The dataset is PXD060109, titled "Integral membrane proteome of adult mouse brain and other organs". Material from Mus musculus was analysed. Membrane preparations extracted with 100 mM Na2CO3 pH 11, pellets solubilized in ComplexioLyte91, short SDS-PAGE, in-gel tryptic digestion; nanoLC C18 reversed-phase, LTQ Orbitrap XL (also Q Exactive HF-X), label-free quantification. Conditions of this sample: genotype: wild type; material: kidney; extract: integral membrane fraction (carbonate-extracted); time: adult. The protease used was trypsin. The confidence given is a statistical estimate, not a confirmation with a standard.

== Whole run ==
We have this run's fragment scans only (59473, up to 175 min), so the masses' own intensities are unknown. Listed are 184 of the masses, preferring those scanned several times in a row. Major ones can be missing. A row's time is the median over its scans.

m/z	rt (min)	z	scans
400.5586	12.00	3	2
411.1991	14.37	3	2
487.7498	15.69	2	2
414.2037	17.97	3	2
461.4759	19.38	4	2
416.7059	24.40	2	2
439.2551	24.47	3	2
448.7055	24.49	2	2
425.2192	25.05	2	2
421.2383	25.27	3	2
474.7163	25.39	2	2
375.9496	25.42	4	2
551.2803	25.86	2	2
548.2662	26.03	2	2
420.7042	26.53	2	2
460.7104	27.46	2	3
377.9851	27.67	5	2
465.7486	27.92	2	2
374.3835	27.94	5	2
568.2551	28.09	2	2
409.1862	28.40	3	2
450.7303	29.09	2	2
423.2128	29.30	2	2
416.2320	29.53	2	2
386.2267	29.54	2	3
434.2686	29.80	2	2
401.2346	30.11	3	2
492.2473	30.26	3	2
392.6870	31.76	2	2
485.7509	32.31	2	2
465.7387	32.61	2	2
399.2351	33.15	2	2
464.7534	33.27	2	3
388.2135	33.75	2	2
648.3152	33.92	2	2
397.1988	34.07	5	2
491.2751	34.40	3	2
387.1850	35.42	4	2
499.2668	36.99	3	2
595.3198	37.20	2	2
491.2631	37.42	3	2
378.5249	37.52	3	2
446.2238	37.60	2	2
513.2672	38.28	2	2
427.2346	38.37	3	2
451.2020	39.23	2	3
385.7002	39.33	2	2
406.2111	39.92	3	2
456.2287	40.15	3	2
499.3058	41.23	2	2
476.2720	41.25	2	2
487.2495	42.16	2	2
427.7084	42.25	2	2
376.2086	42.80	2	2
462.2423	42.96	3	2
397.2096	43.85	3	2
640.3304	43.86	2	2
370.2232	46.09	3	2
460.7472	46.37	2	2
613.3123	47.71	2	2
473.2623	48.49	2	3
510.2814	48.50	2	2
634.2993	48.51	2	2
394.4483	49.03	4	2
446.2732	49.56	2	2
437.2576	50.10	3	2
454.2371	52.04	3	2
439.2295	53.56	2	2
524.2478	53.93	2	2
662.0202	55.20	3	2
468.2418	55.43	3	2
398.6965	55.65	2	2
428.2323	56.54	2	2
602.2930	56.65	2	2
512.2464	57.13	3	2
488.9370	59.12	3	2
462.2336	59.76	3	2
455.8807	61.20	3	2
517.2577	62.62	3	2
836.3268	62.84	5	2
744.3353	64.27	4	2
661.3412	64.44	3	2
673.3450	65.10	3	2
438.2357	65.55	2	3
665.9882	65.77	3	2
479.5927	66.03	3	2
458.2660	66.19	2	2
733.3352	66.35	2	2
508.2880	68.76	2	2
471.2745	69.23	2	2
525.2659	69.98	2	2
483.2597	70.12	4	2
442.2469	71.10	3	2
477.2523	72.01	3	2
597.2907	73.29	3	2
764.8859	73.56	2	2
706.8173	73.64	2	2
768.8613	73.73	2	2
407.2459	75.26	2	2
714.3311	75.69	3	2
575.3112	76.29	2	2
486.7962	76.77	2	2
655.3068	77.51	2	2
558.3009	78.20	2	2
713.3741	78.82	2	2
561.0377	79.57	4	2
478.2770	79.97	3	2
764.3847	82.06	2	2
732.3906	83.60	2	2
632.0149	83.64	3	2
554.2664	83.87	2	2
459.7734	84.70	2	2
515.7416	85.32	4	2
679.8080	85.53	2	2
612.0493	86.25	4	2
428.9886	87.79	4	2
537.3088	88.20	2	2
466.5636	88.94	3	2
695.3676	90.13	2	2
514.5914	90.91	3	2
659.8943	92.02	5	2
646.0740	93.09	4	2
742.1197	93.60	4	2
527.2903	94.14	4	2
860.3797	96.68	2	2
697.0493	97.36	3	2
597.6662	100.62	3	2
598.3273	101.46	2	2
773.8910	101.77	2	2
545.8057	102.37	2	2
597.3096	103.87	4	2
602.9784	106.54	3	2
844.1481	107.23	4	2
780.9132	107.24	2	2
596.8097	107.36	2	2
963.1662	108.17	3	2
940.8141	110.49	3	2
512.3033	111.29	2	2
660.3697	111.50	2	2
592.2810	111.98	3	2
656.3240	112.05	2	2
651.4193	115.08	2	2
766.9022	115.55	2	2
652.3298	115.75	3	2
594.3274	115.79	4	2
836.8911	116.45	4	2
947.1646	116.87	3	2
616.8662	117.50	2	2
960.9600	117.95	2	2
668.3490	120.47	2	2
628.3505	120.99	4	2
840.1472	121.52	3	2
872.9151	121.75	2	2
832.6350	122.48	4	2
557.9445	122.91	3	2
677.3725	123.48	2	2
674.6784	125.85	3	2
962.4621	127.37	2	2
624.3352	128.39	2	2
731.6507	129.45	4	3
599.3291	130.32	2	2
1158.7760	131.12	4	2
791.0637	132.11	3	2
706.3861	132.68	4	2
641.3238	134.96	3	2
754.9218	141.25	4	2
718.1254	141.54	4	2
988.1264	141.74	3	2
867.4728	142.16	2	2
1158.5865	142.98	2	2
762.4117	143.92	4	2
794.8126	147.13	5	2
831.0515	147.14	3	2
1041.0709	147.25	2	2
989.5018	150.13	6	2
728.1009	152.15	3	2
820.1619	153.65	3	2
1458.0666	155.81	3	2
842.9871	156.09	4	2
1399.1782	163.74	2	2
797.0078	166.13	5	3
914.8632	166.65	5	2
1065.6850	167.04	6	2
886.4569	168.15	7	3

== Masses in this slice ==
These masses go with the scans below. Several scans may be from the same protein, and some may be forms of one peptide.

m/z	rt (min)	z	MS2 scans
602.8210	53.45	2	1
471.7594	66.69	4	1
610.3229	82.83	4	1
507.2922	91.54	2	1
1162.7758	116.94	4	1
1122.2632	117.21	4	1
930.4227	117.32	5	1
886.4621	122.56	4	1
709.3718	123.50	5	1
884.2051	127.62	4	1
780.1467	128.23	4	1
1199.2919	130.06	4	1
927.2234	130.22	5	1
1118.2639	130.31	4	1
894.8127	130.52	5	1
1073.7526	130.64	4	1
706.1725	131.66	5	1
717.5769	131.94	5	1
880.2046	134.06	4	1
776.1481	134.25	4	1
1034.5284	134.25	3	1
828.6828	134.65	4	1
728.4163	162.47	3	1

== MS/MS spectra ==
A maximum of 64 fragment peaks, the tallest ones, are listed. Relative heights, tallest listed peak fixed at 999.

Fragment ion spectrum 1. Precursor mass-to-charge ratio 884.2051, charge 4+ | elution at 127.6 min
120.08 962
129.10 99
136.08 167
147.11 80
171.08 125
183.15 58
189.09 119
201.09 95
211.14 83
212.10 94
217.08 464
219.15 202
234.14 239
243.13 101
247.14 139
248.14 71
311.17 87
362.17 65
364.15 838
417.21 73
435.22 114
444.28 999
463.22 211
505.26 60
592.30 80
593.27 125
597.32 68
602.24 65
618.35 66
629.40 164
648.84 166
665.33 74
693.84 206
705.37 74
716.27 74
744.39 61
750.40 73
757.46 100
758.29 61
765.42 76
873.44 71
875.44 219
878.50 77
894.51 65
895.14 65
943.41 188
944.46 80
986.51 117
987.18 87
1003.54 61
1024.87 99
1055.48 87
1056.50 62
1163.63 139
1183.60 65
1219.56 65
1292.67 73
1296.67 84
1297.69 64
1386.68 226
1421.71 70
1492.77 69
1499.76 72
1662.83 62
Matched peaks:
- y1, 147.11
- y2, 234.14
- y4, 444.28
- y6, 629.40
- y7, 757.46
- y8, 894.51
- y12(2+), 665.33
- y13, 1386.68
- y13(2+), 693.84
- y14, 1499.76
- y15, 1662.83
- b2, 217.08
- b3, 364.15
- b4, 463.22
- y1-H2O, 129.10
- y18-NH3(2+), 986.51
- a2, 189.09
- a4, 435.22
- internal-PL-CO, 183.15
- internal-PL, 211.14
- internal-PN, 212.10
- internal-FV-CO, 219.15
- internal-LE, 243.13
- internal-FV, 247.14
- internal-PNV, 311.17
- internal-DFV, 362.17
- internal-PRPVM(ox), 597.32
- imm F, 120.08
- imm Y, 136.08
Peptide: TDFVLEFPRPVM(ox)PNVIYIGGINC(triox)HQGKPLSK
Certainty: 0.20
Close rivals: TDFVLEFP(ox)RPVMPNVIYIGGINC(triox)HQGKPLSK (0.05); TDFVLEFPRP(ox)VMPNVIYIGGINC(triox)HQGKPLSK (0.05); TDFVLEFPRPVMP(ox)NVIYIGGINC(triox)HQGKPLSK (0.05)
Source protein: UDP-glucuronosyltransferase 1A7 (Ugt1a7, Q6ZQM8), if the peptide is right

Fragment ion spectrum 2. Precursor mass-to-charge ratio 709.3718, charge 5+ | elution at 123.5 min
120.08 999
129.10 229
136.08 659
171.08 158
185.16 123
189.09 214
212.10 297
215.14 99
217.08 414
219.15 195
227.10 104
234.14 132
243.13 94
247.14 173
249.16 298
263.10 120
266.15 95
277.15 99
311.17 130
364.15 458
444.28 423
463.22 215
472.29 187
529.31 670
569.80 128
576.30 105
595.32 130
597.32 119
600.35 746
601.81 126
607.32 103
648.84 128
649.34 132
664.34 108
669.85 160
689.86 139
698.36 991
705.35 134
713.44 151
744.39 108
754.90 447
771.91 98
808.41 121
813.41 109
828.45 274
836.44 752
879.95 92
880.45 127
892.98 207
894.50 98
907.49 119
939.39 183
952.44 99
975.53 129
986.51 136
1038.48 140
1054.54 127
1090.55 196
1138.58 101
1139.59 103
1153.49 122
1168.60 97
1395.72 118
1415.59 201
Matched peaks:
- y2, 234.14
- y4, 444.28
- y9, 1054.54
- y12(2+), 669.85
- y13, 1395.72
- y13(2+), 698.36
- y14(2+), 754.90
- y15(2+), 836.44
- y16(2+), 892.98
- b2, 217.08
- b3, 364.15
- b4, 463.22
- b5, 576.30
- b6, 705.35
- b10(2+), 601.81
- b15(2+), 879.95
- y1-H2O, 129.10
- a2, 189.09
- internal-PN, 212.10
- internal-LE-CO, 215.14
- internal-FV-CO, 219.15
- internal-LE, 243.13
- internal-FV, 247.14
- internal-IY-CO, 249.16
- internal-DF, 263.10
- internal-IY, 277.15
- internal-PNV, 311.17
- internal-PRPVM(ox), 597.32
- imm F, 120.08
- imm Y, 136.08
- b15(2+) 13C, 880.45
Peptide: TDFVLEFPRPVM(ox)PNVIYIGGINC(cam)HQGKPLSK
Certainty: 0.99
Source protein: UDP-glucuronosyltransferase 1A7 (Ugt1a7, Q6ZQM8)
Probably co-isolated: EHINLGC(cam)DVDFDIAGPSIR (3+), giving y4 472.29, y5 529.31, y6 600.35, b5 607.32, y10 1090.55, b10 1153.49, b12 1415.59

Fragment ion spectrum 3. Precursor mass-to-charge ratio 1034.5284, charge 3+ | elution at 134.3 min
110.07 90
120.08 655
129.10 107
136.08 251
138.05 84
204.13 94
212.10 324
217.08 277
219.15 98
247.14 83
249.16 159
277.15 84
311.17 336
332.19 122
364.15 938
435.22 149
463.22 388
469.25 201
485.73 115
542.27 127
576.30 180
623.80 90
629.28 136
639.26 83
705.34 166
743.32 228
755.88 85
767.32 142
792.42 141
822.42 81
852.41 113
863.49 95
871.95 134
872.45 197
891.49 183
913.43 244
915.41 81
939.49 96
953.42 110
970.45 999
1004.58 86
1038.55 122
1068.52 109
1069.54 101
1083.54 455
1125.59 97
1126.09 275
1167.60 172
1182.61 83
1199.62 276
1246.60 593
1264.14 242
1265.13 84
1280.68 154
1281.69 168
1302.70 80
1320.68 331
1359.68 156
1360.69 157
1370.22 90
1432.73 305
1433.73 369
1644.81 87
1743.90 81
Compared with scan 2, this peptide measures about 441.26 Da lighter. Recurring here: scan 2's b2, b3, b4, b5 and b6.
Matched peaks:
- y2, 204.13
- y3, 332.19
- y4, 469.25
- y5, 629.28
- y6, 743.32
- y8, 913.43
- y9, 970.45
- y9(2+), 485.73
- y10, 1083.54
- y10(2+), 542.27
- y11, 1246.60
- y11(2+), 623.80
- y12, 1359.68
- y20(2+), 1125.59
- b2, 217.08
- b3, 364.15
- b4, 463.22
- b5, 576.30
- b6, 705.34
- b7, 852.41
- b12, 1432.73
- b14(2+), 822.42
- b15(2+), 871.95
- y1-H2O, 129.10
- y9-NH3, 953.42
- a4, 435.22
- internal-PN, 212.10
- internal-FV-CO, 219.15
- internal-FV, 247.14
- internal-IY-CO, 249.16
- internal-IY, 277.15
- internal-PNV, 311.17
- imm H, 110.07
- imm F, 120.08
- imm Y, 136.08
- b15(2+) 13C, 872.45
- y12 13C, 1360.69
- b12 13C, 1433.73
Peptide: TDFVLEFPRPVMPNVIYIGGINC(cam)HQGK
Certainty: 0.99
Source protein: UDP-glucuronosyltransferase 1A7 (Ugt1a7, Q6ZQM8)

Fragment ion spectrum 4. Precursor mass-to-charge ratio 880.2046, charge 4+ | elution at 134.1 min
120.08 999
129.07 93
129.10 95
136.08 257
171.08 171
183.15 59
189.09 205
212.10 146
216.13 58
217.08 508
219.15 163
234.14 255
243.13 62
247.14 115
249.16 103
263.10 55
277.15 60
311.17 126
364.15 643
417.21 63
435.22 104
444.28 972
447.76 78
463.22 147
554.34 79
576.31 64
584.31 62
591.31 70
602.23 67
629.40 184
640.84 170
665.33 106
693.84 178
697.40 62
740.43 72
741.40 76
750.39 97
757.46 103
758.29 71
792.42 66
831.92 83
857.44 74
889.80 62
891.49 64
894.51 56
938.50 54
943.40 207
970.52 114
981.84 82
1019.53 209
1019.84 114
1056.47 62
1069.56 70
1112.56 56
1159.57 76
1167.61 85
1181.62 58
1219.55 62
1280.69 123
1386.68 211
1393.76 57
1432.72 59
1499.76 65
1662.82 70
Against scan 2, this peptide measures about 25.03 Da lighter. The peaks in common include scan 2's b2, b3, b4, b5, y2 and y4.
Matched peaks:
- y2, 234.14
- y4, 444.28
- y6, 629.40
- y7, 757.46
- y8, 894.51
- y8(2+), 447.76
- y10, 1159.57
- y12(2+), 665.33
- y13, 1386.68
- y13(2+), 693.84
- y14, 1499.76
- y14(2+), 750.39
- y15, 1662.82
- y15(2+), 831.92
- y25(3+), 938.50
- b2, 217.08
- b3, 364.15
- b4, 463.22
- b5, 576.31
- b12, 1432.72
- y1-H2O, 129.10
- y2-H2O, 216.13
- y7-NH3, 740.43
- a2, 189.09
- a4, 435.22
- internal-PN, 212.10
- internal-FV-CO, 219.15
- internal-LE, 243.13
- internal-FV, 247.14
- internal-IY-CO, 249.16
- internal-DF, 263.10
- internal-IY, 277.15
- internal-PNV, 311.17
- imm F, 120.08
- imm Y, 136.08
Peptide: TDFVLEFPRPVMPNVIYIGGINC(triox)HQGKPLSK
Certainty: 0.85
Source protein: UDP-glucuronosyltransferase 1A7 (Ugt1a7, Q6ZQM8)

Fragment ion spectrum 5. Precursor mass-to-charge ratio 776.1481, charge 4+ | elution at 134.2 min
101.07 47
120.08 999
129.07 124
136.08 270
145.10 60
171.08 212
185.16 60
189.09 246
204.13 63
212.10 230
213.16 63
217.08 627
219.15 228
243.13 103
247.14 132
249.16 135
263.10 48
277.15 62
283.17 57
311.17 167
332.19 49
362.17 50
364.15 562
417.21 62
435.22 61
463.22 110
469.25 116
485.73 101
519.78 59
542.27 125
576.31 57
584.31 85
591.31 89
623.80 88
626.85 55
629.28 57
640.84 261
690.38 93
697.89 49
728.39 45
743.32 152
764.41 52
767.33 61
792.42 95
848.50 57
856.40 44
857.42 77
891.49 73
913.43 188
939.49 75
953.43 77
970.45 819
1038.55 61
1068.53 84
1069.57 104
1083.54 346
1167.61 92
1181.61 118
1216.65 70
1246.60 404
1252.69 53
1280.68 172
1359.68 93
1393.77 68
Same neutral mass as scan 3, at another charge and at about the same time. Recurring here: that scan's y8, y9, y9(2+), y10, y10(2+), y11, y11(2+) and y12.
Matched peaks:
- y2, 204.13
- y3, 332.19
- y4, 469.25
- y5, 629.28
- y6, 743.32
- y7, 856.40
- y8, 913.43
- y9, 970.45
- y9(2+), 485.73
- y10, 1083.54
- y10(2+), 542.27
- y11, 1246.60
- y11(2+), 623.80
- y12, 1359.68
- b2, 217.08
- b3, 364.15
- b4, 463.22
- b5, 576.31
- y9-NH3, 953.43
- a2, 189.09
- a4, 435.22
- internal-VL-CO, 185.16
- internal-PN, 212.10
- internal-VL, 213.16
- internal-FV-CO, 219.15
- internal-LE, 243.13
- internal-FV, 247.14
- internal-IY-CO, 249.16
- internal-DF, 263.10
- internal-IY, 277.15
- internal-PNV, 311.17
- internal-DFV, 362.17
- imm Q, 101.07
- imm F, 120.08
- imm Y, 136.08
Peptide: TDFVLEFPRPVMPNVIYIGGINC(cam)HQGK
Certainty: 0.99
Source protein: UDP-glucuronosyltransferase 1A7 (Ugt1a7, Q6ZQM8)

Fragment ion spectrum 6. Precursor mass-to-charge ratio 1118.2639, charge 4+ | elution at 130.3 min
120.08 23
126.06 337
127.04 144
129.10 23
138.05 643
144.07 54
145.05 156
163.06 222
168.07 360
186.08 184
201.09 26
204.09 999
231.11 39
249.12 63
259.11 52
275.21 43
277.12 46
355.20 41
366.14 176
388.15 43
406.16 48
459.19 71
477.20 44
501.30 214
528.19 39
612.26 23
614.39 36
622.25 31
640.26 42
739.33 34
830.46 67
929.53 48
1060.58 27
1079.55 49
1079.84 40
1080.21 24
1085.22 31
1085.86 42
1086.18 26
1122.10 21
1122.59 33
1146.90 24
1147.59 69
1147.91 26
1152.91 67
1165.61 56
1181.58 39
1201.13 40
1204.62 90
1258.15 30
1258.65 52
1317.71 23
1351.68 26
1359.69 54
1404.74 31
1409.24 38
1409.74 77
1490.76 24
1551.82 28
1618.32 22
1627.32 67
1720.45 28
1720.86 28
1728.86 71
Matched peaks:
- y2, 275.21
- y4, 501.30
- y5, 614.39
- y7, 830.46
- y8, 929.53
- y9, 1060.58
- y10, 1147.59
- y11, 1204.62
- y12, 1317.71
- y13, 1404.74
- y14, 1551.82
- y21(2+), 1122.10
- y22(2+), 1165.61
- y23(2+), 1201.13
- y24(2+), 1258.15
- b2, 277.12
- b3, 406.16
- b4, 477.20
- b5, 640.26
- b6, 739.33
- y1-H2O, 129.10
- b2-H2O, 259.11
- b3-H2O, 388.15
- b4-H2O, 459.19
- b5-H2O, 622.25
- a2, 249.12
- a5, 612.26
- HexNAc fragment oxonium, 138.05
- HexNAc fragment oxonium, 144.07
- HexNAc-2H2O oxonium, 168.07
- HexNAc-H2O oxonium, 186.08
- HexNAc oxonium, 204.09
- HexHexNAc oxonium, 366.14
- Hex2HexNAc oxonium, 528.19
- Y0(3+), 1085.22
- Y1(3+), 1152.91
- Y0(2+), 1627.32
- Y1(2+), 1728.86
- internal-EA, 201.09
- internal-PEK, 355.20
- imm F, 120.08
- y21(2+) 13C, 1122.59
- y24(2+) 13C, 1258.65
Peptide: EFEAYVN(HexNAc2Hex5)ASGEHGIVVFSLGSMVSEIPEKK
Certainty: 0.90
Source protein: UDP-glucuronosyltransferase 1A7 (Ugt1a7, Q6ZQM8) (or a close relative)

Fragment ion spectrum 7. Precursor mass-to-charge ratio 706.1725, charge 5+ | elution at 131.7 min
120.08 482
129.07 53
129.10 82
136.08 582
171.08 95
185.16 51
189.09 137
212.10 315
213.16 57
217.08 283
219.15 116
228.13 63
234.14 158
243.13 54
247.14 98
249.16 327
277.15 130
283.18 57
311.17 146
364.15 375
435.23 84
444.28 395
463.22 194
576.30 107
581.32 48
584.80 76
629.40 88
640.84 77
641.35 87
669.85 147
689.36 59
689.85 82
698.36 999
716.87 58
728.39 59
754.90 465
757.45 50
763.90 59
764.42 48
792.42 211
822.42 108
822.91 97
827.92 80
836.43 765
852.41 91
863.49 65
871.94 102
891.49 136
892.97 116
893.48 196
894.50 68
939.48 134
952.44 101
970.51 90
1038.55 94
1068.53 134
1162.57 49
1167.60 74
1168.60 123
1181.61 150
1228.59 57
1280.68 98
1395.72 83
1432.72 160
Against scan 4, the neutral mass is about 9.04 Da heavier. Shared peaks include that scan's b3, b4, b5, b12, y2, y4, y6 and y7. Moved by the same mass, divided by the ion's charge: that scan's y10 to 1168.60, y12(2+) to 669.85, y13 to 1395.72, y13(2+) to 698.36, y14(2+) to 754.90.
Matched peaks:
- y2, 234.14
- y4, 444.28
- y6, 629.40
- y7, 757.45
- y10, 1168.60
- y10(2+), 584.80
- y12(2+), 669.85
- y13, 1395.72
- y13(2+), 698.36
- y14(2+), 754.90
- y15(2+), 836.43
- y16(2+), 892.97
- b2, 217.08
- b3, 364.15
- b4, 463.22
- b5, 576.30
- b7, 852.41
- b12, 1432.72
- b12(2+), 716.87
- b14(2+), 822.42
- b15(2+), 871.94
- y1-H2O, 129.10
- y13-H2O(2+), 689.36
- y13-NH3(2+), 689.85
- y15-NH3(2+), 827.92
- y23-H2O(2+), 1280.68
- a2, 189.09
- a4, 435.23
- internal-VL-CO, 185.16
- internal-PN, 212.10
- internal-VL, 213.16
- internal-FV-CO, 219.15
- internal-IN, 228.13
- internal-LE, 243.13
- internal-FV, 247.14
- internal-IY-CO, 249.16
- internal-IY, 277.15
- internal-GKP, 283.18
- internal-PNV, 311.17
- internal-PRPVM, 581.32
- imm F, 120.08
- imm Y, 136.08
- y16(2+) 13C, 893.48
Peptide: TDFVLEFPRPVMPNVIYIGGINC(cam)HQGKPLSK
Certainty: 0.99
Source protein: UDP-glucuronosyltransferase 1A7 (Ugt1a7, Q6ZQM8)

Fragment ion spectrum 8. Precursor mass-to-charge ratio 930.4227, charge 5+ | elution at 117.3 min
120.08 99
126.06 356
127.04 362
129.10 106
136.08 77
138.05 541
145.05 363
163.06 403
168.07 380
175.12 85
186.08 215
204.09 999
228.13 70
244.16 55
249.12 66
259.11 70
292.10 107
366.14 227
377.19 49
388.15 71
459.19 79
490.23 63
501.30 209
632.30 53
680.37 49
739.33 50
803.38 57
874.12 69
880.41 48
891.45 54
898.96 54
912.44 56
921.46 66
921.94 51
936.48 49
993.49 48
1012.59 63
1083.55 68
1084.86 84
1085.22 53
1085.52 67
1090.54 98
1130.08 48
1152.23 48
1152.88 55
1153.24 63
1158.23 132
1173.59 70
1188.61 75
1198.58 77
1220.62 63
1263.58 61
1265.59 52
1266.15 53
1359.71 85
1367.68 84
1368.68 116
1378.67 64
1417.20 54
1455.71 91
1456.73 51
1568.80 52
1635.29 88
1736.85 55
Matched peaks: no assignments
Peptide: none found

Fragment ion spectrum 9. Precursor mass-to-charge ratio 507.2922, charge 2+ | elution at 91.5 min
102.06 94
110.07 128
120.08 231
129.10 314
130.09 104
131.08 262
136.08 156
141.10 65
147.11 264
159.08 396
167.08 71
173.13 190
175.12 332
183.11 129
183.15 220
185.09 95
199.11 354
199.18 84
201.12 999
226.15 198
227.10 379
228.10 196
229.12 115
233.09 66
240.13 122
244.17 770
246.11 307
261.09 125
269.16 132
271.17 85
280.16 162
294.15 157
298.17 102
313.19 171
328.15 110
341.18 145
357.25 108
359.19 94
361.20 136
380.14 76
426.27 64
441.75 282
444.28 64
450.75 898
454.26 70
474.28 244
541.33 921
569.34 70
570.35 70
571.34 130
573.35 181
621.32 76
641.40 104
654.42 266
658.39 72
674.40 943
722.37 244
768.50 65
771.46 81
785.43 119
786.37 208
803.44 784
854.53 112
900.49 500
Matched peaks:
- y1, 175.12
- y2, 361.20
- y3, 474.28
- y4, 573.35
- y5, 674.40
- y6, 803.44
- y7, 900.49
- y7(2+), 450.75
- y6-H2O, 785.43
- y7-H2O(2+), 441.75
- a2, 183.15
- internal-PQ(deam)T, 328.15
Peptide: IPQ(deam)TVLWR
Certainty: 0.99
Source protein: UDP-glucuronosyltransferase 1A7 (Ugt1a7, Q6ZQM8) (or a close relative)

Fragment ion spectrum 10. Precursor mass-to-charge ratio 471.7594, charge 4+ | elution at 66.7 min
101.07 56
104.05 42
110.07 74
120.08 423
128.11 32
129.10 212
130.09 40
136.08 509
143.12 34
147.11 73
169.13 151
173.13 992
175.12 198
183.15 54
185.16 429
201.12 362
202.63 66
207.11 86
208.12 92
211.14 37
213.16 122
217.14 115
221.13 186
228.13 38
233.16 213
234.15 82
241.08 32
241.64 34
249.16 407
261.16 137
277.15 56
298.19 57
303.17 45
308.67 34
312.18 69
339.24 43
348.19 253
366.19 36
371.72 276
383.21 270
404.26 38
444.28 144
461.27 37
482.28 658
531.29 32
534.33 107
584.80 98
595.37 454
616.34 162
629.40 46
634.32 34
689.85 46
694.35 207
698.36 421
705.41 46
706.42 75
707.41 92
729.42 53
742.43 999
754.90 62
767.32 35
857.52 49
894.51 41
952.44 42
Against scan 7, the neutral mass is about 1642.82 Da lighter. Shared peaks include scan 7's y2, y4, y6, y10(2+), y13(2+) and y14(2+).
Matched peaks:
- y1, 147.11
- y2, 234.15
- y4, 444.28
- y6, 629.40
- y8, 894.51
- y10(2+), 584.80
- y13(2+), 698.36
- y14(2+), 754.90
- b2, 213.16
- y1-H2O, 129.10
- y1-NH3, 130.09
- y13-NH3(2+), 689.85
- a2, 185.16
- internal-IGG, 228.13
- internal-KPL, 339.24
- imm Q, 101.07
- imm H, 110.07
- imm Y, 136.08
Peptide: VIYIGGINC(cam)HQGKPLSK
Certainty: 0.99
Source protein: UDP-glucuronosyltransferase 1A7 (Ugt1a7, Q6ZQM8)

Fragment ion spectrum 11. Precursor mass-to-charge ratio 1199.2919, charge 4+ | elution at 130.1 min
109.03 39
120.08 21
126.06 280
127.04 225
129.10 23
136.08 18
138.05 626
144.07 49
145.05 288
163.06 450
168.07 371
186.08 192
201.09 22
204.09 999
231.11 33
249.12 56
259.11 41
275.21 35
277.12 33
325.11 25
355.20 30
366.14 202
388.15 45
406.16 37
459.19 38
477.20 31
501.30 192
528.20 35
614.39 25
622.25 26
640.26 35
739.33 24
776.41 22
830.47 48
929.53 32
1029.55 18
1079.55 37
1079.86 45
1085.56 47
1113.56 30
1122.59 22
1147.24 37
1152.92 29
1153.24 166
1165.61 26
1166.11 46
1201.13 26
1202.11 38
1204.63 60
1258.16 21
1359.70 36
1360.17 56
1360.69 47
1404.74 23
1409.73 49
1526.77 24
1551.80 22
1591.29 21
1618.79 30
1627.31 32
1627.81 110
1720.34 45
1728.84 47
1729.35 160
Matched peaks:
- y2, 275.21
- y4, 501.30
- y5, 614.39
- y7, 830.47
- y8, 929.53
- y11, 1204.63
- y13, 1404.74
- y14, 1551.80
- y14(2+), 776.41
- y22(2+), 1165.61
- y23(2+), 1201.13
- y24(2+), 1258.16
- b2, 277.12
- b3, 406.16
- b4, 477.20
- b5, 640.26
- b6, 739.33
- y1-H2O, 129.10
- y21-NH3(2+), 1113.56
- b2-H2O, 259.11
- b3-H2O, 388.15
- b4-H2O, 459.19
- b5-H2O, 622.25
- a2, 249.12
- HexNAc fragment oxonium, 138.05
- HexNAc fragment oxonium, 144.07
- HexNAc-2H2O oxonium, 168.07
- HexNAc-H2O oxonium, 186.08
- HexNAc oxonium, 204.09
- HexHexNAc oxonium, 366.14
- Hex2HexNAc oxonium, 528.20
- Y1(3+), 1152.92
- Y0(2+), 1627.31
- Y1(2+), 1728.84
- internal-EA, 201.09
- internal-PEK, 355.20
- imm F, 120.08
- imm Y, 136.08
- y22(2+) 13C, 1166.11
- Y0(2+) 13C, 1627.81
- Y1(2+) 13C, 1729.35
Peptide: EFEAYVN(HexNAc2Hex7)ASGEHGIVVFSLGSMVSEIPEKK
Certainty: 0.90
Source protein: UDP-glucuronosyltransferase 1A7 (Ugt1a7, Q6ZQM8) (or a close relative)

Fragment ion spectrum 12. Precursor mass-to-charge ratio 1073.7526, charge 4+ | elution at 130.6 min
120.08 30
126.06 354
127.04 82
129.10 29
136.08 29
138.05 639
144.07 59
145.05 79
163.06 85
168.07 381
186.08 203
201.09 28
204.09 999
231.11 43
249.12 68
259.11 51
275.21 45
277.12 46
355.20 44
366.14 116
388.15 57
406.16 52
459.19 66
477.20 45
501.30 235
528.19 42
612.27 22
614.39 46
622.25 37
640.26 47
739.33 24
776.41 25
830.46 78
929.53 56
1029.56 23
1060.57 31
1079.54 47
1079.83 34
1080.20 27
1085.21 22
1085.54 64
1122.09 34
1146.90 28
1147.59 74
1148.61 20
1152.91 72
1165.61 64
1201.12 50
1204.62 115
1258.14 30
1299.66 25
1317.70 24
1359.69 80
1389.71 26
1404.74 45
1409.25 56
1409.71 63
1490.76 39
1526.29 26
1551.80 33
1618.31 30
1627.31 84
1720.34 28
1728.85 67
Matched peaks:
- y2, 275.21
- y4, 501.30
- y5, 614.39
- y7, 830.46
- y8, 929.53
- y9, 1060.57
- y10, 1147.59
- y11, 1204.62
- y12, 1317.70
- y13, 1404.74
- y14, 1551.80
- y14(2+), 776.41
- y21(2+), 1122.09
- y22(2+), 1165.61
- y23(2+), 1201.12
- y24(2+), 1258.14
- b2, 277.12
- b3, 406.16
- b4, 477.20
- b5, 640.26
- b6, 739.33
- y1-H2O, 129.10
- b2-H2O, 259.11
- b3-H2O, 388.15
- b4-H2O, 459.19
- b5-H2O, 622.25
- a2, 249.12
- a5, 612.27
- HexNAc fragment oxonium, 138.05
- HexNAc fragment oxonium, 144.07
- HexNAc-2H2O oxonium, 168.07
- HexNAc-H2O oxonium, 186.08
- HexNAc oxonium, 204.09
- HexHexNAc oxonium, 366.14
- Hex2HexNAc oxonium, 528.19
- Y0(3+), 1085.21
- Y1(3+), 1152.91
- Y0(2+), 1627.31
- Y1(2+), 1728.85
- internal-EA, 201.09
- internal-PEK, 355.20
- imm F, 120.08
- imm Y, 136.08
- Y0(3+) 13C, 1085.54
Peptide: EFEAYVNASGEHGIVVFSLGSMVSEIPEKK with an N-glycan of about 1038 Da, composition not settled
Certainty: 0.90
Source protein: UDP-glucuronosyltransferase 1A7 (Ugt1a7, Q6ZQM8) (or a close relative)

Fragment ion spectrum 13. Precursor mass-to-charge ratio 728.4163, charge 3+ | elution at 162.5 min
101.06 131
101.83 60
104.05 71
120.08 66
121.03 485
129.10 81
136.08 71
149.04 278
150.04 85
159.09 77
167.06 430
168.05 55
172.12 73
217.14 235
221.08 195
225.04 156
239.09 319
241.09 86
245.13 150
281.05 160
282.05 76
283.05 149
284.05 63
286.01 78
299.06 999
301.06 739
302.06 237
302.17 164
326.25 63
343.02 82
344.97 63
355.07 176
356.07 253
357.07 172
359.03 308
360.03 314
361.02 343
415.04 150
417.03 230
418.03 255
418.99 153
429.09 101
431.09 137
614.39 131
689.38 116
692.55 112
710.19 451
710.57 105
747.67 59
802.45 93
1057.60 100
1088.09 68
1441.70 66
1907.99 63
Matched peaks:
- y6, 802.45
- imm M, 104.05
- imm W, 159.09
Peptide: KAMEIAEALGRIPQTVLWR with an M+1 precursor
Certainty: 0.60
Source protein: UDP-glucuronosyltransferase 1A7 (Ugt1a7, Q6ZQM8) (or a close relative), if the peptide is right

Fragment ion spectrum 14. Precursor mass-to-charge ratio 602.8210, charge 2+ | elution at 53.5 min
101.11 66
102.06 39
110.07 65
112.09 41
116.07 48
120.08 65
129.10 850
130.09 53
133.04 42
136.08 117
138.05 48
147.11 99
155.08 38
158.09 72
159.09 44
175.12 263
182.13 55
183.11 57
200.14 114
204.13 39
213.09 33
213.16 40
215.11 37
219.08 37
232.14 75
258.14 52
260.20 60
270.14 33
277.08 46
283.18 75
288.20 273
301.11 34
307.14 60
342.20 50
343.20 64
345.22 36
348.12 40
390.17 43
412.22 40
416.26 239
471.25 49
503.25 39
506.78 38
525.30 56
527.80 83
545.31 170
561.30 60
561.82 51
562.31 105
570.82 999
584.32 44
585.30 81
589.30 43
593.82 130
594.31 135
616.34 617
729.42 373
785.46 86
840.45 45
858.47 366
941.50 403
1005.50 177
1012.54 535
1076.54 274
Matched peaks:
- y1, 175.12
- y2, 232.14
- y3, 345.22
- y4, 416.26
- y5, 545.31
- y6, 616.34
- y7, 729.42
- y8, 858.47
- y9, 1005.50
- y9(2+), 503.25
- y10, 1076.54
- b2, 200.14
- b5, 589.30
- y1-NH3, 158.09
- y2-NH3, 215.11
- y8-H2O, 840.45
- y9-CH4SO, 941.50
- y9-CH4SO(2+), 471.25
- y10-CH4SO, 1012.54
- b2-H2O, 182.13
- b2-NH3, 183.11
- b3-CH4SO, 283.18
- b4-CH4SO, 412.22
- b5-CH4SO, 525.30
- a1, 101.11
- a5, 561.30
- precursor-CH4SO(2+), 570.82
- precursor-H2O(2+), 593.82
- precursor-NH3(2+), 594.31
- internal-AM(ox)E, 348.12
- internal-M(ox)EI, 390.17
- imm E, 102.06
- imm R-NH3, 112.09
Peptide: KAM(ox)EIAEALGR
Certainty: 0.99
Source protein: UDP-glucuronosyltransferase 1A7 (Ugt1a7, Q6ZQM8) (or a close relative)

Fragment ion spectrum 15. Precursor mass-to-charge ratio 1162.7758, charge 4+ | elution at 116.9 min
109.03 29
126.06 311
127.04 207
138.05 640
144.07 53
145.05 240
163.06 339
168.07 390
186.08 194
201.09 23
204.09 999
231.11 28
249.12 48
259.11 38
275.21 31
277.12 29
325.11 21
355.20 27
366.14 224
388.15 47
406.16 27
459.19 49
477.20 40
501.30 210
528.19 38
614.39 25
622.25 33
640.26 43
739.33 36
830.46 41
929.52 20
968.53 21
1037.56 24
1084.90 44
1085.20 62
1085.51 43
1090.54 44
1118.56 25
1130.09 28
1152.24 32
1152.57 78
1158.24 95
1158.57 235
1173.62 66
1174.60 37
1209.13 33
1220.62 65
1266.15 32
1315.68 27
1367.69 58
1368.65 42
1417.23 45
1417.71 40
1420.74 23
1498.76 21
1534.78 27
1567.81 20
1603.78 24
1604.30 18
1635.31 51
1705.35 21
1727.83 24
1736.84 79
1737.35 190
Matched peaks:
- y2, 275.21
- y4, 501.30
- y5, 614.39
- y7, 830.46
- y8, 929.52
- y11, 1220.62
- y13, 1420.74
- y14, 1567.81
- y18(2+), 968.53
- y21(2+), 1130.09
- y22(2+), 1173.62
- y23(2+), 1209.13
- y24(2+), 1266.15
- y25(2+), 1315.68
- b2, 277.12
- b3, 406.16
- b4, 477.20
- b5, 640.26
- b6, 739.33
- b2-H2O, 259.11
- b3-H2O, 388.15
- b4-H2O, 459.19
- b5-H2O, 622.25
- a2, 249.12
- HexNAc fragment oxonium, 138.05
- HexNAc fragment oxonium, 144.07
- HexNAc-2H2O oxonium, 168.07
- HexNAc-H2O oxonium, 186.08
- HexNAc oxonium, 204.09
- HexHexNAc oxonium, 366.14
- Hex2HexNAc oxonium, 528.19
- Y0(3+), 1090.54
- Y1(3+), 1158.24
- Y0(2+), 1635.31
- Y1(2+), 1736.84
- internal-EA, 201.09
- internal-PEK, 355.20
- Y1(3+) 13C, 1158.57
- Y1(2+) 13C, 1737.35
Peptide: EFEAYVN(HexNAc2Hex6)ASGEHGIVVFSLGSM(ox)VSEIPEKK
Certainty: 0.90
Source protein: UDP-glucuronosyltransferase 1A7 (Ugt1a7, Q6ZQM8) (or a close relative)

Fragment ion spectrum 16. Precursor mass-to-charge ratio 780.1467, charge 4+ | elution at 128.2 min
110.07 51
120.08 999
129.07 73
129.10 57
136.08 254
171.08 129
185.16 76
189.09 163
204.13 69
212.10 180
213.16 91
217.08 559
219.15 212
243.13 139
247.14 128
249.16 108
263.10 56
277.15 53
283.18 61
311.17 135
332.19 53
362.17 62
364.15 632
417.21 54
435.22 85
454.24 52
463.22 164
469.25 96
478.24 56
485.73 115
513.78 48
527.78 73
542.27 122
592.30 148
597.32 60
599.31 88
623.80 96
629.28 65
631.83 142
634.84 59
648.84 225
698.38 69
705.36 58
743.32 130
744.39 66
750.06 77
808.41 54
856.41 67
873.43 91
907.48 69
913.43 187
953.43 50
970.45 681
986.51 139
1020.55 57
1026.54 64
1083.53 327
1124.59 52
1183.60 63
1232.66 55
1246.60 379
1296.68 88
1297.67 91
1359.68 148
Against scan 3, the neutral mass is about 15.99 Da heavier. The peaks in common include that scan's y8, y9, y9(2+), y10, y10(2+), y11, y11(2+) and y12.
Matched peaks:
- y2, 204.13
- y3, 332.19
- y4, 469.25
- y5, 629.28
- y6, 743.32
- y7, 856.41
- y8, 913.43
- y9, 970.45
- y9(2+), 485.73
- y10, 1083.53
- y10(2+), 542.27
- y11, 1246.60
- y11(2+), 623.80
- y12, 1359.68
- b2, 217.08
- b3, 364.15
- b4, 463.22
- y1-H2O, 129.10
- y9-NH3, 953.43
- a2, 189.09
- a4, 435.22
- internal-VL-CO, 185.16
- internal-PN, 212.10
- internal-VL, 213.16
- internal-FV-CO, 219.15
- internal-LE, 243.13
- internal-FV, 247.14
- internal-IY-CO, 249.16
- internal-DF, 263.10
- internal-IY, 277.15
- internal-PNV, 311.17
- internal-DFV, 362.17
- internal-PRPVM(ox), 597.32
- imm H, 110.07
- imm F, 120.08
- imm Y, 136.08
Peptide: TDFVLEFPRPVM(ox)PNVIYIGGINC(cam)HQGK
Certainty: 0.55
Close rivals: TDFVLEFP(ox)RPVMPNVIYIGGINC(cam)HQGK (0.15); TDFVLEFPRP(ox)VMPNVIYIGGINC(cam)HQGK (0.15); TDFVLEFPRPVMP(ox)NVIYIGGINC(cam)HQGK (0.15)
Source protein: UDP-glucuronosyltransferase 1A7 (Ugt1a7, Q6ZQM8)

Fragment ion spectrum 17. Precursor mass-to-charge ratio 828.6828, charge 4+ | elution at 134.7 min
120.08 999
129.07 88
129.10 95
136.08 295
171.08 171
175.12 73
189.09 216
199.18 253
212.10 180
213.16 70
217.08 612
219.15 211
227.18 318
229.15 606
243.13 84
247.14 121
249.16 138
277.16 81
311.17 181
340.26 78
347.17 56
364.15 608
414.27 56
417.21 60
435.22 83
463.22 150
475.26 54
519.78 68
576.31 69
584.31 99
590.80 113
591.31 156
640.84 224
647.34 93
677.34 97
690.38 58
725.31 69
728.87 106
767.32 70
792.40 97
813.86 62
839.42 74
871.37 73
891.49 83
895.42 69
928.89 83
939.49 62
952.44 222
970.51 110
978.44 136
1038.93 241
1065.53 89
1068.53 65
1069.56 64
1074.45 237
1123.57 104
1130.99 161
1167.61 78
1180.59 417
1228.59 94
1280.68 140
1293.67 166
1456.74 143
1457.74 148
Compared with scan 3, the neutral mass is about 210.14 Da heavier. Shared peaks include that scan's b2, b3 and b4. Moved by the same mass, divided by the ion's charge: scan 3's y2 to 414.27 (y4 here), y5 to 839.42 (y7 here), y8 to 1123.57 (y10 here), y9 to 1180.59 (y11 here), y9(2+) to 590.80 (y11(2+) here).
Matched peaks:
- y2, 229.15
- y4, 414.27
- y7, 839.42
- y10, 1123.57
- y11, 1180.59
- y11(2+), 590.80
- y12, 1293.67
- y12(2+), 647.34
- y13, 1456.74
- y13(2+), 728.87
- b2, 217.08
- b3, 364.15
- b4, 463.22
- a2, 189.09
- a4, 435.22
- internal-PN, 212.10
- internal-VL, 213.16
- internal-FV-CO, 219.15
- internal-LE, 243.13
- internal-FV, 247.14
- internal-IY-CO, 249.16
- internal-IY, 277.16
- internal-PNV, 311.17
- imm F, 120.08
- imm Y, 136.08
- y11(2+) 13C, 591.31
- y13 13C, 1457.74
Peptide: TDFVLEFPRPVMPNVIYIGGINC(cam)HQGKPL
Certainty: 0.90
Source protein: UDP-glucuronosyltransferase 1A7 (Ugt1a7, Q6ZQM8)

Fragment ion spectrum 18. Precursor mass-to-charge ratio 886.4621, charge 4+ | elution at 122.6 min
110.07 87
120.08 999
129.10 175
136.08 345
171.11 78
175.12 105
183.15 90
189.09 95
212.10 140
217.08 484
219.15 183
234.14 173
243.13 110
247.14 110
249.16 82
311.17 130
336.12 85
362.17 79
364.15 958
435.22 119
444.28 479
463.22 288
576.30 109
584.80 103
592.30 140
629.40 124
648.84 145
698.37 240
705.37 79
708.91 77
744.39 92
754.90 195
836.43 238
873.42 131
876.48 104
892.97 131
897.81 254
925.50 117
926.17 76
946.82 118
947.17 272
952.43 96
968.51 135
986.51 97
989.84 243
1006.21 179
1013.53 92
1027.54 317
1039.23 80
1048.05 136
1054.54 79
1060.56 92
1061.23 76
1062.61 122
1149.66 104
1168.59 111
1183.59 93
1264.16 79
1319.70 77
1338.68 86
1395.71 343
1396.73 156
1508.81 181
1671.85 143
The same neutral mass as scan 2, in a different charge state. The peaks in common include scan 2's y2, y4, y9, y13, y13(2+), y14(2+), y15(2+) and y16(2+).
Matched peaks:
- y2, 234.14
- y4, 444.28
- y6, 629.40
- y9, 1054.54
- y10, 1168.59
- y10(2+), 584.80
- y12, 1338.68
- y13, 1395.71
- y13(2+), 698.37
- y14, 1508.81
- y14(2+), 754.90
- y15, 1671.85
- y15(2+), 836.43
- y16(2+), 892.97
- y19(2+), 1048.05
- y24(3+), 897.81
- y25(3+), 946.82
- y26(3+), 989.84
- y27(3+), 1027.54
- y28(3+), 1060.56
- b2, 217.08
- b3, 364.15
- b4, 463.22
- b5, 576.30
- y1-H2O, 129.10
- a2, 189.09
- a4, 435.22
- internal-IG, 171.11
- internal-PN, 212.10
- internal-FV-CO, 219.15
- internal-LE, 243.13
- internal-FV, 247.14
- internal-PNV, 311.17
- internal-DFV, 362.17
- imm H, 110.07
- imm F, 120.08
- imm Y, 136.08
Peptide: TDFVLEFPRPVM(ox)PNVIYIGGINC(cam)HQGKPLSK
Certainty: 0.99
Source protein: UDP-glucuronosyltransferase 1A7 (Ugt1a7, Q6ZQM8)

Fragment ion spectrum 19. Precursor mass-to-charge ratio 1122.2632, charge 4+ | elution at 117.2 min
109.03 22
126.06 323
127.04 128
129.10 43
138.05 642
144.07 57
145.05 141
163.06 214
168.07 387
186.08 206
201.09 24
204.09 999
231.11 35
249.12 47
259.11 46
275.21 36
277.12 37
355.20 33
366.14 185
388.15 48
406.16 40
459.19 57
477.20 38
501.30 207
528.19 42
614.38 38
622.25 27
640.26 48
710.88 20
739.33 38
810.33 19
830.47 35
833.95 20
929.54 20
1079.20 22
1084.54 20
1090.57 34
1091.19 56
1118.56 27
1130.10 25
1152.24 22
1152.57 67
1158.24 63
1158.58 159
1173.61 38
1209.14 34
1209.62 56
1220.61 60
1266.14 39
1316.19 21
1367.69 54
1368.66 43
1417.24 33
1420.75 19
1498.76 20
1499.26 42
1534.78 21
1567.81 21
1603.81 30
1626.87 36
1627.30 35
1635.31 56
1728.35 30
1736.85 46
Matched peaks:
- y2, 275.21
- y4, 501.30
- y5, 614.38
- y7, 830.47
- y8, 929.54
- y11, 1220.61
- y13, 1420.75
- y13(2+), 710.88
- y14, 1567.81
- y15(2+), 833.95
- y21(2+), 1130.10
- y22(2+), 1173.61
- y23(2+), 1209.14
- y24(2+), 1266.14
- b2, 277.12
- b3, 406.16
- b4, 477.20
- b5, 640.26
- b6, 739.33
- y1-H2O, 129.10
- b2-H2O, 259.11
- b3-H2O, 388.15
- b4-H2O, 459.19
- b5-H2O, 622.25
- a2, 249.12
- HexNAc fragment oxonium, 138.05
- HexNAc fragment oxonium, 144.07
- HexNAc-2H2O oxonium, 168.07
- HexNAc-H2O oxonium, 186.08
- HexNAc oxonium, 204.09
- HexHexNAc oxonium, 366.14
- Hex2HexNAc oxonium, 528.19
- Y1(3+), 1158.24
- Y0(2+), 1635.31
- Y1(2+), 1736.85
- internal-EA, 201.09
- internal-PEK, 355.20
- Y1(3+) 13C, 1158.58
Peptide: EFEAYVN(HexNAc2Hex5)ASGEHGIVVFSLGSM(ox)VSEIPEKK
Certainty: 0.90
Source protein: UDP-glucuronosyltransferase 1A7 (Ugt1a7, Q6ZQM8) (or a close relative)

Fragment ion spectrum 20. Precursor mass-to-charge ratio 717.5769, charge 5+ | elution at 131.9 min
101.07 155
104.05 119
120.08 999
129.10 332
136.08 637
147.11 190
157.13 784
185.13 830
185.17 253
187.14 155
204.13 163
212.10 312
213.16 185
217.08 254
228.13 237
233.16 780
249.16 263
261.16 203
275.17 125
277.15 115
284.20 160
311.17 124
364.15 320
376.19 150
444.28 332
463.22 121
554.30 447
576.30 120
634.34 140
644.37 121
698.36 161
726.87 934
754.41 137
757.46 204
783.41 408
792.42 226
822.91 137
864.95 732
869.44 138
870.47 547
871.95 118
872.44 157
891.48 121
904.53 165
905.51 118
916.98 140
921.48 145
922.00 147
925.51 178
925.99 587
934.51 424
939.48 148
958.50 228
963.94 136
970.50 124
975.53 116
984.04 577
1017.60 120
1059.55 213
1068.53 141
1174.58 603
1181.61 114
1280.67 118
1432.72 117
Matched peaks:
- y1, 147.11
- y4, 444.28
- y7, 757.46
- y12(2+), 698.36
- y13(2+), 726.87
- y14(2+), 783.41
- y15(2+), 864.95
- y16(2+), 921.48
- b2, 217.08
- b3, 364.15
- b4, 463.22
- b5, 576.30
- b12, 1432.72
- b15(2+), 871.95
- y1-H2O, 129.10
- y8-NH3, 934.51
- internal-IGG, 228.13
- internal-PNV, 311.17
- imm Q, 101.07
- imm M, 104.05
- imm F, 120.08
- imm Y, 136.08
- b15(2+) 13C, 872.44
Peptide: TDFVLEFPRPVMPNVIYIGGINC(cam)H(cam)QGKPLSK
Certainty: 0.35
Source protein: UDP-glucuronosyltransferase 1A7 (Ugt1a7, Q6ZQM8), if the peptide is right

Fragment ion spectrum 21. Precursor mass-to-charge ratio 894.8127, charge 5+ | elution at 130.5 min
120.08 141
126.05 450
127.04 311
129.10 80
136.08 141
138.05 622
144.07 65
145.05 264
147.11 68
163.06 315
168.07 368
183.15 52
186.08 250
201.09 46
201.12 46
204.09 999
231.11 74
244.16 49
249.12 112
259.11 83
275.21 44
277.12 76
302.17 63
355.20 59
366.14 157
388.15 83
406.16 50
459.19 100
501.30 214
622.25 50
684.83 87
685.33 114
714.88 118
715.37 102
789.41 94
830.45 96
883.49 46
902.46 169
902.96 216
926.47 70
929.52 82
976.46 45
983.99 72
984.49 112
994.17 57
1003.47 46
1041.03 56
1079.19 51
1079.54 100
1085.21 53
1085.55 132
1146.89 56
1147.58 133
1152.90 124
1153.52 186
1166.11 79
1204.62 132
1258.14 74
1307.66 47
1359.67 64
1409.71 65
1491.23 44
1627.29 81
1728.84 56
Matched peaks:
- y1, 147.11
- y2, 275.21
- y4, 501.30
- y7, 830.45
- y8, 929.52
- y10, 1147.58
- y11, 1204.62
- y24(2+), 1258.14
- y25(2+), 1307.66
- y26(3+), 926.47
- b2, 277.12
- b3, 406.16
- y1-H2O, 129.10
- b2-H2O, 259.11
- b3-H2O, 388.15
- b4-H2O, 459.19
- b5-H2O, 622.25
- a2, 249.12
- HexNAc fragment oxonium, 138.05
- HexNAc fragment oxonium, 144.07
- HexNAc-2H2O oxonium, 168.07
- HexNAc-H2O oxonium, 186.08
- HexNAc oxonium, 204.09
- HexHexNAc oxonium, 366.14
- Y0(3+), 1085.21
- Y1(3+), 1152.90
- Y0(2+), 1627.29
- Y1(2+), 1728.84
- internal-EA, 201.09
- internal-SL, 201.12
- internal-PEK, 355.20
- imm F, 120.08
- imm Y, 136.08
- Y0(3+) 13C, 1085.55
Peptide: EFEAYVN(HexNAc2Hex5)ASGEHGIVVFSLGSMVSEIPEKK
Certainty: 0.90
Source protein: UDP-glucuronosyltransferase 1A7 (Ugt1a7, Q6ZQM8) (or a close relative)

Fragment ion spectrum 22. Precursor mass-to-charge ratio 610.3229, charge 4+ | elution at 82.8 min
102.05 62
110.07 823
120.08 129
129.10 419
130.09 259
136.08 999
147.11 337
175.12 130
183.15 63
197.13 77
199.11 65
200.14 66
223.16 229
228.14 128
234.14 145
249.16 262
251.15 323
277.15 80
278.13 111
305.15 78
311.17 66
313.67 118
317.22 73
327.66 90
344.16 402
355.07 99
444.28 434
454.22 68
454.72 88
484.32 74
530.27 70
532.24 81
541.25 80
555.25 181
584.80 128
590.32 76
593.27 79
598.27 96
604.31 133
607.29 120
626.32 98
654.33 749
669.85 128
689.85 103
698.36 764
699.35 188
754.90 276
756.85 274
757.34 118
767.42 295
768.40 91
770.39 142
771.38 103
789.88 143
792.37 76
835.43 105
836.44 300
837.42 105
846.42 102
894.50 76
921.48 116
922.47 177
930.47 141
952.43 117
Compared with scan 18, this peptide measures about 1104.56 Da lighter. The peaks in common include scan 18's y2, y4, y10(2+), y13(2+), y14(2+) and y15(2+).
Matched peaks:
- y1, 147.11
- y2, 234.14
- y4, 444.28
- y10(2+), 584.80
- y12(2+), 669.85
- y13(2+), 698.36
- y14(2+), 754.90
- y15(2+), 836.44
- b2, 197.13
- b3, 344.16
- b5, 555.25
- b6, 654.33
- b7, 767.42
- b8, 930.47
- y1-H2O, 129.10
- y1-NH3, 130.09
- y13-NH3(2+), 689.85
- internal-IN-CO, 200.14
- internal-IN, 228.14
- internal-IY-CO, 249.16
- internal-IY, 277.15
- imm H, 110.07
- imm Y, 136.08
Peptide: PVM(ox)PNVIYIGGINC(cam)HQGKPLSK
Certainty: 0.95
Source protein: UDP-glucuronosyltransferase 1A7 (Ugt1a7, Q6ZQM8)

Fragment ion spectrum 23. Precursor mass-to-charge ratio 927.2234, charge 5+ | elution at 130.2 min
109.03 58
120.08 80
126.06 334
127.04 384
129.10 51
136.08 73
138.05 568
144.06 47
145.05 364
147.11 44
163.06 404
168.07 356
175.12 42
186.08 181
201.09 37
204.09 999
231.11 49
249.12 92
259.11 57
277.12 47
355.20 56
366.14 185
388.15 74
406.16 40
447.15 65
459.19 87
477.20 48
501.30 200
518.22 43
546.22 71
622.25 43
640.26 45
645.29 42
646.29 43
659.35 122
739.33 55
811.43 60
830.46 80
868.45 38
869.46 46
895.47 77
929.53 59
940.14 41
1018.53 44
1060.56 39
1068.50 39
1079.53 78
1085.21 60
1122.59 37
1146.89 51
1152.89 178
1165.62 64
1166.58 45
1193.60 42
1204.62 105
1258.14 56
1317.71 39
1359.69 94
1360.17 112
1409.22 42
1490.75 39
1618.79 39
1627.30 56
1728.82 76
Matched peaks:
- y1, 147.11
- y4, 501.30
- y7, 830.46
- y8, 929.53
- y9, 1060.56
- y11, 1204.62
- y12, 1317.71
- y12(2+), 659.35
- y22(2+), 1165.62
- y24(2+), 1258.14
- b2, 277.12
- b3, 406.16
- b4, 477.20
- b5, 640.26
- b6, 739.33
- y1-H2O, 129.10
- b2-H2O, 259.11
- b3-H2O, 388.15
- b4-H2O, 459.19
- b5-H2O, 622.25
- a2, 249.12
- HexNAc fragment oxonium, 138.05
- HexNAc fragment oxonium, 144.06
- HexNAc-2H2O oxonium, 168.07
- HexNAc-H2O oxonium, 186.08
- HexNAc oxonium, 204.09
- HexHexNAc oxonium, 366.14
- Y0(3+), 1085.21
- Y1(3+), 1152.89
- Y0(2+), 1627.30
- Y1(2+), 1728.82
- internal-EA, 201.09
- internal-PEK, 355.20
- imm F, 120.08
- imm Y, 136.08
Peptide: EFEAYVN(HexNAc2Hex6)ASGEHGIVVFSLGSMVSEIPEKK
Certainty: 0.90
Source protein: UDP-glucuronosyltransferase 1A7 (Ugt1a7, Q6ZQM8) (or a close relative)

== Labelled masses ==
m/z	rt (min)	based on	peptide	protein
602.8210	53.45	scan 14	KAM(ox)EIAEALGR	Ugt1a7 (or a close relative)
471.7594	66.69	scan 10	VIYIGGINC(cam)HQGKPLSK	Ugt1a7
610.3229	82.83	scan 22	PVM(ox)PNVIYIGGINC(cam)HQGKPLSK	Ugt1a7
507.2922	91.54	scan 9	IPQ(deam)TVLWR	Ugt1a7 (or a close relative)
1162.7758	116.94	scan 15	EFEAYVN(HexNAc2Hex6)ASGEHGIVVFSLGSM(ox)VSEIPEKK	Ugt1a7 (or a close relative)
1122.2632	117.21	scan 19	EFEAYVN(HexNAc2Hex5)ASGEHGIVVFSLGSM(ox)VSEIPEKK	Ugt1a7 (or a close relative)
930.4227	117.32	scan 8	unknown	-
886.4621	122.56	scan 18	TDFVLEFPRPVM(ox)PNVIYIGGINC(cam)HQGKPLSK	Ugt1a7
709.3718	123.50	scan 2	TDFVLEFPRPVM(ox)PNVIYIGGINC(cam)HQGKPLSK	Ugt1a7
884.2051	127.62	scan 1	TDFVLEFPRPVM(ox)PNVIYIGGINC(triox)HQGKPLSK (only a guess)	Ugt1a7, if the peptide is right
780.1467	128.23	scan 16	TDFVLEFPRPVM(ox)PNVIYIGGINC(cam)HQGK (site uncertain)	Ugt1a7
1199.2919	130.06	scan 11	EFEAYVN(HexNAc2Hex7)ASGEHGIVVFSLGSMVSEIPEKK	Ugt1a7 (or a close relative)
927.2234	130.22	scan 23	EFEAYVN(HexNAc2Hex6)ASGEHGIVVFSLGSMVSEIPEKK	Ugt1a7 (or a close relative)
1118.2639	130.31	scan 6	EFEAYVN(HexNAc2Hex5)ASGEHGIVVFSLGSMVSEIPEKK	Ugt1a7 (or a close relative)
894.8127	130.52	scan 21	EFEAYVN(HexNAc2Hex5)ASGEHGIVVFSLGSMVSEIPEKK	Ugt1a7 (or a close relative)
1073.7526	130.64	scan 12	EFEAYVNASGEHGIVVFSLGSMVSEIPEKK, glycosylated (about 1038 Da of glycan, composition uncertain)	Ugt1a7 (or a close relative)
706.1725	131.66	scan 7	TDFVLEFPRPVMPNVIYIGGINC(cam)HQGKPLSK	Ugt1a7
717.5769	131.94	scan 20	TDFVLEFPRPVMPNVIYIGGINC(cam)H(cam)QGKPLSK (only a guess)	Ugt1a7, if the peptide is right
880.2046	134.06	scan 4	TDFVLEFPRPVMPNVIYIGGINC(triox)HQGKPLSK	Ugt1a7
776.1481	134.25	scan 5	TDFVLEFPRPVMPNVIYIGGINC(cam)HQGK	Ugt1a7
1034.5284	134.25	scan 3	TDFVLEFPRPVMPNVIYIGGINC(cam)HQGK	Ugt1a7
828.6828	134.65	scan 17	TDFVLEFPRPVMPNVIYIGGINC(cam)HQGKPL	Ugt1a7
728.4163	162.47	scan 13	KAMEIAEALGRIPQTVLWR with an M+1 precursor (uncertain)	Ugt1a7 (or a close relative), if the peptide is right

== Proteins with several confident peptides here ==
- Scans 2, 3, 4, 5, 6, 7, 9, 10, 11, 12, 14, 15, 16, 17, 18, 19, 21, 22 and 23: 8 peptides of UDP-glucuronosyltransferase 1A7 (Ugt1a7, Q6ZQM8). These scans cover residues 256-334 of its 531 residues. 3 of the peptides could also come from a close relative. Scans 1, 13 and 20 may belong here too.